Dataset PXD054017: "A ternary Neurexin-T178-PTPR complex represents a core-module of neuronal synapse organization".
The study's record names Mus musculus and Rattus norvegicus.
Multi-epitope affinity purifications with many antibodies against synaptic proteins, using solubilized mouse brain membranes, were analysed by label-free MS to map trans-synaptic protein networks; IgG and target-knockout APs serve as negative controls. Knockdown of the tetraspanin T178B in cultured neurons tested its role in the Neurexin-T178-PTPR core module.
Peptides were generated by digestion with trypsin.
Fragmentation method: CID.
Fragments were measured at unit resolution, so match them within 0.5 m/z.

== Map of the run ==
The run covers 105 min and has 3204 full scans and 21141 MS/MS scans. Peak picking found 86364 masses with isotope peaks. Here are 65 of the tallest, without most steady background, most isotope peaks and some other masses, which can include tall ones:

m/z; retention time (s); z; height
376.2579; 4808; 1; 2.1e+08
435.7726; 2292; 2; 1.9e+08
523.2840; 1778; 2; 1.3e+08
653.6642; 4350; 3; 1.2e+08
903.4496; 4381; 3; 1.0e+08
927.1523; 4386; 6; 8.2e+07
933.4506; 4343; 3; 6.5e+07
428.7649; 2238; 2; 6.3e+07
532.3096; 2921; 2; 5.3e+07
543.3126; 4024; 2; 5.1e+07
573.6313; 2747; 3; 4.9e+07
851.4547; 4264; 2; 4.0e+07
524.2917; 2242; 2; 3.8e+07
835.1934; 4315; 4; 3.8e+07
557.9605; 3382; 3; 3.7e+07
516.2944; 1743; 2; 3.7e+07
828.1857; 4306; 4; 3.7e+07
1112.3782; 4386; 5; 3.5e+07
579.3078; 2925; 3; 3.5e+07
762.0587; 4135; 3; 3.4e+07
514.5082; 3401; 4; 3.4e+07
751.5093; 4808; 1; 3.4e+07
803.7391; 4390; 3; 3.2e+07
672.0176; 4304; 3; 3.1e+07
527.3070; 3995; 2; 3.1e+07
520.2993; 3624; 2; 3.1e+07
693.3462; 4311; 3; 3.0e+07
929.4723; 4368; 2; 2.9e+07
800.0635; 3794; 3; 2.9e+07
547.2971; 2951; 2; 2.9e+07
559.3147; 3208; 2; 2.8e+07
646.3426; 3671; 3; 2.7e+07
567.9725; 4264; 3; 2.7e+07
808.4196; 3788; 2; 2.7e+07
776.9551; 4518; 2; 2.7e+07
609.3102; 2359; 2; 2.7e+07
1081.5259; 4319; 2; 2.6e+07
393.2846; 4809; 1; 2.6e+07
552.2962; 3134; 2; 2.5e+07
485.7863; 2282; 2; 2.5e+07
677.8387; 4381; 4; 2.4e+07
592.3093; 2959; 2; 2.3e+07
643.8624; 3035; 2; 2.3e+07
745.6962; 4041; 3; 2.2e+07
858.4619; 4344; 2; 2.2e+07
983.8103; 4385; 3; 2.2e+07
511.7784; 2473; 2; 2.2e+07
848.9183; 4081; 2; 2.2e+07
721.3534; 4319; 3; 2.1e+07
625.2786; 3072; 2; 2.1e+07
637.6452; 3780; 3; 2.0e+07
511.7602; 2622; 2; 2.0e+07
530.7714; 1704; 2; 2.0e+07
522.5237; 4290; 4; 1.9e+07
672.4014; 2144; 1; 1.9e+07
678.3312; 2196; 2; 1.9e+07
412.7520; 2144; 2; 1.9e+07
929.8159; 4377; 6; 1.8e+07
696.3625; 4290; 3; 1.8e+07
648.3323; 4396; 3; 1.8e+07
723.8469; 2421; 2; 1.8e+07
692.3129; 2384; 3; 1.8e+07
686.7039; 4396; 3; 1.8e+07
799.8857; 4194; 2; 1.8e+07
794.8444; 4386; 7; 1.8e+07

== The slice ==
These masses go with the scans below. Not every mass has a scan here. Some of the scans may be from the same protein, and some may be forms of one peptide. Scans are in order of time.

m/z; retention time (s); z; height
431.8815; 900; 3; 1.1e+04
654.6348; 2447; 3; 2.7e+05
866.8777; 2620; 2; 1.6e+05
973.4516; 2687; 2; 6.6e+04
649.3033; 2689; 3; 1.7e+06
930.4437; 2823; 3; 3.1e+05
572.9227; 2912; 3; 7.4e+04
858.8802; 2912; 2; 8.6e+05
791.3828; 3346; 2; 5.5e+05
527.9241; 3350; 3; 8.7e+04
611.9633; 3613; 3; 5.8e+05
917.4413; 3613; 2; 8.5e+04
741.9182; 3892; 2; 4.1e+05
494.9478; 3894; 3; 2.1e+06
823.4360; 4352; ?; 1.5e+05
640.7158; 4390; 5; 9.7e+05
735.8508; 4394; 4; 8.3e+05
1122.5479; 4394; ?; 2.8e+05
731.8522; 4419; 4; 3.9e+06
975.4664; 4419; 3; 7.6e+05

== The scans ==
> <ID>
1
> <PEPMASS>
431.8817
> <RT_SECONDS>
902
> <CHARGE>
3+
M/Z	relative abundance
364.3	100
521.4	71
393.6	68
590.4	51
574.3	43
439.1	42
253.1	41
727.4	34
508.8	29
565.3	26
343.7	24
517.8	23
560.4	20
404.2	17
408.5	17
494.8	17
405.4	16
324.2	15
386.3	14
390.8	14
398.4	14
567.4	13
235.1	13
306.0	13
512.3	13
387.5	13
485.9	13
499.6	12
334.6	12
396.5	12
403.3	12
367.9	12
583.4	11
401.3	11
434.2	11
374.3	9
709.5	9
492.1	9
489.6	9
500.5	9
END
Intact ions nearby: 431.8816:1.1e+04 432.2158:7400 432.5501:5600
Assignments:
590.4 y5
727.4 y6
364.3 y6++
485.9 y8++
521.4 y9++
393.6 y10+++
253.1 b2
324.2 b3
439.1 b4
567.4 b5
517.8 b9++
574.3 b10++
235.1 b2-H2O
Proposed sequence: DHADKHGC[Carbamidomethyl]IIK [confident, 99%]

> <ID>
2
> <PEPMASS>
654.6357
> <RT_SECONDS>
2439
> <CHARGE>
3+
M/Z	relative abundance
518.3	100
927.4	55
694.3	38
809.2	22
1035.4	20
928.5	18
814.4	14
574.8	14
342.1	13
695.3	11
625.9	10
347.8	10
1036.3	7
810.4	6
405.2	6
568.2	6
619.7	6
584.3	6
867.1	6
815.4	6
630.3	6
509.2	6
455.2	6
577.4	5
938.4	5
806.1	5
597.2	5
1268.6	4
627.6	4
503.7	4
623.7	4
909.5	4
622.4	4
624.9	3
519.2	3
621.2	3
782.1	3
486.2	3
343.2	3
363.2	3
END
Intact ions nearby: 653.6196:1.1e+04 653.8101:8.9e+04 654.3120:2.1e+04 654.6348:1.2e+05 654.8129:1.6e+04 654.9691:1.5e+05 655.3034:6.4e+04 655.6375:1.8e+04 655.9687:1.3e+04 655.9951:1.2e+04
Assignments:
363.2 y3
597.2 y5
694.3 y6
347.8 y6++
809.2 y7
405.2 y7++
938.4 y8
1035.4 y9
518.3 y9++
574.8 y10++
867.1 y16++
584.3 b6
814.4 b8
927.4 b9
577.4 b11++
1268.6 b12
509.2 y9-H2O++
630.3 y11-H2O++
909.5 b9-H2O
625.9 b12-H2O++
695.3 y6 iso1
810.4 y7 iso1
815.4 b8 iso1
928.5 b9 iso1
1036.3 y9 iso1
Proposed sequence: TKGPAETELPEDPSM[Oxidation]MGR [fairly confident, 85%]; else TKGPAETELPEDPSMM[Oxidation]GR [doubtful, 15%]
The peaks do not settle the modification site.

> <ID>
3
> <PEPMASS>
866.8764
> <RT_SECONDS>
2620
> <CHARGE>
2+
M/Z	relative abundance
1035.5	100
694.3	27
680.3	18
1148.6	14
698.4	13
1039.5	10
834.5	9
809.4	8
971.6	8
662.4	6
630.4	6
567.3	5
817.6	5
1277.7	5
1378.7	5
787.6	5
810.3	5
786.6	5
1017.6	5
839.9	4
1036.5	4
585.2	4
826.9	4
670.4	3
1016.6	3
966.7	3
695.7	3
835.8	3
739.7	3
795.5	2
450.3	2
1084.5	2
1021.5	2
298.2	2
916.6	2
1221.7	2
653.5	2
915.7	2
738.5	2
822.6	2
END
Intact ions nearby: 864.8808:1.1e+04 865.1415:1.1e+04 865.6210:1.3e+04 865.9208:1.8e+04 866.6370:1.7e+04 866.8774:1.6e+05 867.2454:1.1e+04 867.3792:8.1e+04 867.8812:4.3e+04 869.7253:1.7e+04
Assignments:
694.3 y6
809.4 y7
1035.5 y9
1148.6 y10
1277.7 y11
1378.7 y12
585.2 b6
698.4 b7
795.5 b8
1039.5 b10
630.4 y11-H2O++
567.3 b6-H2O
680.3 b7-H2O
1021.5 b10-H2O
670.4 a7
810.3 y7 iso1
1036.5 y9 iso1
Proposed sequence: GPAETELPEDPSM[Oxidation]MGR [tentative, 45%]; else GPAETELPEDPSMM[Oxidation]GR [tentative, 40%]
The peaks do not settle the modification site.

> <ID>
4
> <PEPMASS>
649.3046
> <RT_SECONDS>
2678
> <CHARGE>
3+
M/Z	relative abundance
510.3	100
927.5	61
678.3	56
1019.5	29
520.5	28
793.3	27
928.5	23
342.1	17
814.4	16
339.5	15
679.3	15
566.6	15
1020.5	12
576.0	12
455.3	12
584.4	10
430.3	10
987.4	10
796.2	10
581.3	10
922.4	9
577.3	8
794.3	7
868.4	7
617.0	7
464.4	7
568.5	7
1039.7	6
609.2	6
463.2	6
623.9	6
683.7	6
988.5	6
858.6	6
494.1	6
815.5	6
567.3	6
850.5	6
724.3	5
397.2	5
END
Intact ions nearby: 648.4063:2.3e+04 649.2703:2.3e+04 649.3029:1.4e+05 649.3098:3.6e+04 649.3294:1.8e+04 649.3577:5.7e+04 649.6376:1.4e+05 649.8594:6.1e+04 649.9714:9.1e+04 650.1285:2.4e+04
Against scan 2, this peptide measures about 15.99 Da lighter. Shared peaks include that scan's b6, b8, b9 and b11++. Shifted by that mass, divided by the ion's charge: that scan's y5 to 581.3, y6 to 678.3, y7 to 793.3, y7++ to 397.2, y8 to 922.4.
Assignments:
494.1 y4
581.3 y5
678.3 y6
793.3 y7
397.2 y7++
922.4 y8
1019.5 y9
510.3 y9++
566.6 y10++
455.3 b5
584.4 b6
814.4 b8
927.5 b9
464.4 b9++
577.3 b11++
568.5 b11-H2O++
679.3 y6 iso1
794.3 y7 iso1
815.5 b8 iso1
928.5 b9 iso1
1020.5 y9 iso1
Proposed sequence: TKGPAETELPEDPSMMGR [confident, 99%]

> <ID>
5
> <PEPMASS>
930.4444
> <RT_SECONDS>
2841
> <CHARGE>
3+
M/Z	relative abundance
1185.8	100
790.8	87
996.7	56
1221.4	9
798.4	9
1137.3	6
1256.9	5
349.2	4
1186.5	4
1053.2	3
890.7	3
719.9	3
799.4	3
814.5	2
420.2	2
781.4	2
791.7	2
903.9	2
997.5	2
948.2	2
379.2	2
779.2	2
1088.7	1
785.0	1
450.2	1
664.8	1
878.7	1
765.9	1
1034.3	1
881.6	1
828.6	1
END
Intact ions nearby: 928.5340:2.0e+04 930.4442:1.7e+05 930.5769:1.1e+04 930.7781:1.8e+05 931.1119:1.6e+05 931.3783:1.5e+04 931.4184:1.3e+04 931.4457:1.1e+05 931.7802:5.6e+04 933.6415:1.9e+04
Assignments:
719.9 y12++
996.7 y17++
1053.2 y18++
1137.3 y20++
1185.8 y21++
1221.4 y22++
814.5 y22+++
1256.9 y23++
349.2 b3
420.2 b4
798.4 b8
781.4 b8-NH3
790.8 y21+++ or y13-H2O++
799.4 b8 iso1
Proposed sequence: NYAAPPAIPPAQC[Carbamidomethyl]PPSTSWQQSHQR [fairly confident, 90%]

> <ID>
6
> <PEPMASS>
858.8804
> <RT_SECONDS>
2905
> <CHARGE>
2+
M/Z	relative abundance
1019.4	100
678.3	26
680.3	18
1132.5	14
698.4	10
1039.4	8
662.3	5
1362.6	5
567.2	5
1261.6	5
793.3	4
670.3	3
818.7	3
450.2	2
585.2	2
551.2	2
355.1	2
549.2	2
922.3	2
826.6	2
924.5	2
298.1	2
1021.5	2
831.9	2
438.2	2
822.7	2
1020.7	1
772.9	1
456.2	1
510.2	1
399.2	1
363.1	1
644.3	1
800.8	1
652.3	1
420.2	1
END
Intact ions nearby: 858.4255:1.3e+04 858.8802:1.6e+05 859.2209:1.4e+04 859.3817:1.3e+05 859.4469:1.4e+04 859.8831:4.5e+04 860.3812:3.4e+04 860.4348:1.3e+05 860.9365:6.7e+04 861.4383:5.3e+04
Against scan 4, this peptide measures about 229.15 Da lighter. Shared peaks include that scan's y6, y7 and y9. Shifted by that mass: that scan's b6 to 355.1 (b4 here), b8 to 585.2 (b6 here), b9 to 698.4 (b7 here).
Assignments:
363.1 y3
678.3 y6
793.3 y7
1019.4 y9
1132.5 y10
1261.6 y11
1362.6 y12
355.1 b4
456.2 b5
585.2 b6
698.4 b7
1039.4 b10
438.2 b5-H2O
567.2 b6-H2O
680.3 b7-H2O
670.3 a7
Proposed sequence: GPAETELPEDPSMMGR [confident, 99%]

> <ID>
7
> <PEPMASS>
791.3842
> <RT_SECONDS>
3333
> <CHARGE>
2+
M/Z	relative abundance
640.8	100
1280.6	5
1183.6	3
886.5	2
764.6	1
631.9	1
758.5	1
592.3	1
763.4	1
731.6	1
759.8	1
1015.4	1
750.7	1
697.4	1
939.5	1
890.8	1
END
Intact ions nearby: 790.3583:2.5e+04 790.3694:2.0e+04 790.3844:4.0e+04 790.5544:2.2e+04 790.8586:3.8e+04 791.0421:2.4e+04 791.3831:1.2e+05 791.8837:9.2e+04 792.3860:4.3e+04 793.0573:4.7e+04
Assignments:
1183.6 y11
1280.6 y12
640.8 y12++
Proposed sequence: MGIPPAETEAYFGAK [fairly confident, 90%]

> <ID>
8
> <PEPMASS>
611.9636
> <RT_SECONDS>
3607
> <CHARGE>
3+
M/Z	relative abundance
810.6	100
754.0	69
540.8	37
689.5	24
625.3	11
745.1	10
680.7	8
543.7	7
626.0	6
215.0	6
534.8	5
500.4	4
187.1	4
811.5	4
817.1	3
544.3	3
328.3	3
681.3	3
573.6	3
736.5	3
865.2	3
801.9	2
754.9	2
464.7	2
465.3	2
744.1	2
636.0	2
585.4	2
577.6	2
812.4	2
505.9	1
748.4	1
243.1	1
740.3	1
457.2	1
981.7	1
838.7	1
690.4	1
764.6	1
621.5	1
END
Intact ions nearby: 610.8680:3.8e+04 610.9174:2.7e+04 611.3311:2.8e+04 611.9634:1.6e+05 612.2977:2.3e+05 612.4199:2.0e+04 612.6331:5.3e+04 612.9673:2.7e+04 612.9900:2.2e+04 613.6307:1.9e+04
Assignments:
464.7 y8++
500.4 y9++
543.7 y10++
625.3 y11++
689.5 y12++
754.0 y13++
810.6 y14++
540.8 y14+++
215.0 b2
328.3 b3
745.1 y13-H2O++
187.1 a2
Proposed sequence: DVIEQYSAGHLDMLSR [confident, 99%]

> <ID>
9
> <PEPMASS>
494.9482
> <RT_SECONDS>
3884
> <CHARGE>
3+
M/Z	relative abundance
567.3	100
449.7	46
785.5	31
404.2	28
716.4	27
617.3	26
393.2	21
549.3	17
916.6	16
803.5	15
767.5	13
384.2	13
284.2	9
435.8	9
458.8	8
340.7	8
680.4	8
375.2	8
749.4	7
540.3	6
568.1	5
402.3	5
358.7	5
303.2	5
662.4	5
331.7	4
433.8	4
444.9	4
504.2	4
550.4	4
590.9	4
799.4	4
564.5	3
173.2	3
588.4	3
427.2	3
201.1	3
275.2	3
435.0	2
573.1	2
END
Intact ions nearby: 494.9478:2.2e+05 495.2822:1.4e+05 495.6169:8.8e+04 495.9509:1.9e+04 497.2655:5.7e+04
Assignments:
303.2 y2
404.2 y3
567.3 y4
284.2 y4++
680.4 y5
340.7 y5++
767.5 y6
384.2 y6++
433.8 y7++
504.2 b4
617.3 b5
716.4 b6
358.7 b6++
803.5 b7
402.3 b7++
916.6 b8
458.8 b8++
540.3 b9++
590.9 b10++
549.3 y4-H2O
662.4 y5-H2O
749.4 y6-H2O
375.2 y6-H2O++
785.5 b7-H2O
393.2 b7-H2O++
449.7 b8-H2O++
550.4 y4-H2O iso1
568.1 y4 iso1
Proposed sequence: KLDFLVSIYTQR [confident, 99%]

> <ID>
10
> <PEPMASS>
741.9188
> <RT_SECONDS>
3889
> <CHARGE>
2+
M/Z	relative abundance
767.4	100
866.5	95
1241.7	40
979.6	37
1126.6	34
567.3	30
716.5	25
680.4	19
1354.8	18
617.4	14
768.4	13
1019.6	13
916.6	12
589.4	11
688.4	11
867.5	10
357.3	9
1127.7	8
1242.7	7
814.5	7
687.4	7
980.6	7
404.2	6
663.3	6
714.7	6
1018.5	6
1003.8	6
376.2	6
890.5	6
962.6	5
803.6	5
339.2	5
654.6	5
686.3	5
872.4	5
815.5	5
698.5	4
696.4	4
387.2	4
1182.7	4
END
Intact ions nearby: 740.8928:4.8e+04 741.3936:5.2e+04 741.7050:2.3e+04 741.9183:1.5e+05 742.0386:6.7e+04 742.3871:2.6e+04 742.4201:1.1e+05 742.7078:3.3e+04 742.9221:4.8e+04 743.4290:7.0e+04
Same neutral mass as scan 9, in a different charge state and at about the same time. The peaks in common include that scan's b5, b6, b7, b8, y3, y4, y5 and y6.
Assignments:
404.2 y3
567.3 y4
680.4 y5
767.4 y6
866.5 y7
979.6 y8
1126.6 y9
1241.7 y10
1354.8 y11
357.3 b3
617.4 b5
716.5 b6
803.6 b7
916.6 b8
387.2 y3-NH3
663.3 y5-NH3
962.6 y8-NH3
339.2 b3-H2O
698.5 b6-H2O
589.4 a5
688.4 a6
768.4 y6 iso1
867.5 y7 iso1
980.6 y8 iso1
1127.7 y9 iso1
1242.7 y10 iso1
Proposed sequence: KLDFLVSIYTQR [confident, 99%]

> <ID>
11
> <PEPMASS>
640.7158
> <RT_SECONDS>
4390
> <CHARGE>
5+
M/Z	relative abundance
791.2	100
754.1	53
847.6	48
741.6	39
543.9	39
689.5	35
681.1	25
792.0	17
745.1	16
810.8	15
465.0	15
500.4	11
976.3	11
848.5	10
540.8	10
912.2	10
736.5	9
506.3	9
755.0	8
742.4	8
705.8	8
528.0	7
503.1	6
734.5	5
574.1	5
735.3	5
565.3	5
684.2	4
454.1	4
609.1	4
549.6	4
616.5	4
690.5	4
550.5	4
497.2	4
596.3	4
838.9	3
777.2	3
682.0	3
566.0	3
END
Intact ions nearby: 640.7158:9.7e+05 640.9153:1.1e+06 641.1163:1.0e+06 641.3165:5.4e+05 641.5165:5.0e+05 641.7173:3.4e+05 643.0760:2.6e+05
Against scan 8, the neutral mass is about 1365.67 Da heavier. Recurring here: scan 8's y8++, y9++, y10++, y12++, y13++, y14++ and y14+++.
Assignments:
506.3 y4
465.0 y8++
500.4 y9++
543.9 y10++
689.5 y12++
754.1 y13++
810.8 y14++
540.8 y14+++
741.6 b12++
791.2 b13++
847.6 b14++
912.2 b15++
976.3 b16++
Proposed sequence: FKESLRPYDVMDVIEQYSAGHLDMLSR [fairly confident, 90%]

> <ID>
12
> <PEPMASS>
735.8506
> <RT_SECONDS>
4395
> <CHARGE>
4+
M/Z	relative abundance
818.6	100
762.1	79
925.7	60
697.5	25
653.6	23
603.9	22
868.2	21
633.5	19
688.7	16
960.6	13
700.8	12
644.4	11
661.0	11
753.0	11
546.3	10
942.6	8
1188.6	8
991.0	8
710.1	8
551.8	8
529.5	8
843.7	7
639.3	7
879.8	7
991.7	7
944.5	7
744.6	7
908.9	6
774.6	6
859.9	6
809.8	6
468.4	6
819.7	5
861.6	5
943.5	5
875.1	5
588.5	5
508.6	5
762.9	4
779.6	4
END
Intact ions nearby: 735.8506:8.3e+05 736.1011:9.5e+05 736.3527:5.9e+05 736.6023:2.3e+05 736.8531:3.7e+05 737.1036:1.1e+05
Assignments:
944.5 y8
551.8 y10++
633.5 y11++
697.5 y12++
762.1 y13++
818.6 y14++
868.2 y15++
925.7 y16++
991.0 y17++
661.0 y17+++
908.9 y23+++
861.6 b7
960.6 b8
603.9 b10++
653.6 b11++
710.1 b12++
774.6 b13++
753.0 y13-H2O++
468.4 b4-H2O
942.6 b8-H2O
1188.6 b10-H2O
700.8 b12-H2O++
546.3 b9++ or y14+++
Proposed sequence: ESLRPYDVMDVIEQYSAGHLDM[Oxidation]LSR [confident, 99%]

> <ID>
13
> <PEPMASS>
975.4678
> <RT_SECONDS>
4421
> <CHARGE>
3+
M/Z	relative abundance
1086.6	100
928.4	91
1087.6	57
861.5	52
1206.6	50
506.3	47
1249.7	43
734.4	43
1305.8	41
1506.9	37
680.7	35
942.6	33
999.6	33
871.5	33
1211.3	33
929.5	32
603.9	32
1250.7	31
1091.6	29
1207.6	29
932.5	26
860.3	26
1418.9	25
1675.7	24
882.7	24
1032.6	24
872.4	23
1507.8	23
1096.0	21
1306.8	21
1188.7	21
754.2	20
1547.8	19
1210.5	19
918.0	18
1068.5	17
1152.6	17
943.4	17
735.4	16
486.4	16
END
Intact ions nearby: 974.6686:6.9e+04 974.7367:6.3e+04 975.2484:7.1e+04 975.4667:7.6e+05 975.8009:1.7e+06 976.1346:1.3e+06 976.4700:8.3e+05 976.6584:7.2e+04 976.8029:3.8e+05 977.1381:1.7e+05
Compared with scan 12, this peptide measures about 15.99 Da lighter. The peaks in common include that scan's b7 and b10++. Moved by the same mass, divided by the ion's charge: that scan's y8 to 928.4, y13++ to 754.2, y15++ to 860.3.
Assignments:
506.3 y4
734.4 y6
871.5 y7
928.4 y8
999.6 y9
1086.6 y10
1249.7 y11
1506.9 y13
754.2 y13++
860.3 y15++
1032.6 y18++
486.4 b4
861.5 b7
1091.6 b9
1206.6 b10
603.9 b10++
1305.8 b11
1418.9 b12
1547.8 b13
1675.7 b14
1096.0 b19++
1152.6 b20++
1210.5 b21++
1068.5 y10-H2O
942.6 b8-H2O
1188.7 b10-H2O
932.5 y24+++ or a8
735.4 y6 iso1
872.4 y7 iso1
929.5 y8 iso1
943.4 b8-H2O iso1
1087.6 y10 iso1
1207.6 b10 iso1
1250.7 y11 iso1
1306.8 b11 iso1
1507.8 y13 iso1
Proposed sequence: ESLRPYDVMDVIEQYSAGHLDMLSR [confident, 99%]

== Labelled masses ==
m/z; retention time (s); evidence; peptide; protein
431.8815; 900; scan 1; DHADKHGC[Carbamidomethyl]IIK; Kcnq2
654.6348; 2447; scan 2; TKGPAETELPEDPSM[Oxidation]MGR (site uncertain); Kcnq2
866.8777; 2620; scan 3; GPAETELPEDPSM[Oxidation]MGR (site uncertain); Kcnq2
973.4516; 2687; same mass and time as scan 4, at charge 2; TKGPAETELPEDPSMMGR; Kcnq2
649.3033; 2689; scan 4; TKGPAETELPEDPSMMGR; Kcnq2
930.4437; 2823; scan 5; NYAAPPAIPPAQC[Carbamidomethyl]PPSTSWQQSHQR; Kcnq2
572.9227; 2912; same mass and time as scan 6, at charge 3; GPAETELPEDPSMMGR; Kcnq2
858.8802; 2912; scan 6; GPAETELPEDPSMMGR; Kcnq2
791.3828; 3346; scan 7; MGIPPAETEAYFGAK; Kcnq2
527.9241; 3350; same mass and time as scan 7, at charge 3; MGIPPAETEAYFGAK; Kcnq2
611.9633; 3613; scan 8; DVIEQYSAGHLDMLSR; Kcnq2 (or a close relative)
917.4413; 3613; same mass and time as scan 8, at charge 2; DVIEQYSAGHLDMLSR; Kcnq2 (or a close relative)
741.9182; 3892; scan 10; KLDFLVSIYTQR; Kcnq2
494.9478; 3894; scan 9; KLDFLVSIYTQR; Kcnq2
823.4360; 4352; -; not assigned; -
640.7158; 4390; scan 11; FKESLRPYDVMDVIEQYSAGHLDMLSR; Kcnq2
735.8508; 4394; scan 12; ESLRPYDVMDVIEQYSAGHLDM[Oxidation]LSR; Kcnq2
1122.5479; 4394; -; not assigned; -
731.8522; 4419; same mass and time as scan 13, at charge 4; ESLRPYDVMDVIEQYSAGHLDMLSR; Kcnq2
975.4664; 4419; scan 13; ESLRPYDVMDVIEQYSAGHLDMLSR; Kcnq2

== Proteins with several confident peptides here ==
- Scans 1, 2, 3, 4, 5, 6, 7, 8, 9, 10, 11, 12 and 13: 9 peptides of Potassium voltage-gated channel subfamily KQT member 2 (Kcnq2, Q9Z351). These scans cover residues 528-554, 614-631, 645-671, 687-697 and 709-733 of its 759 residues. 1 of the peptides could also come from a close relative.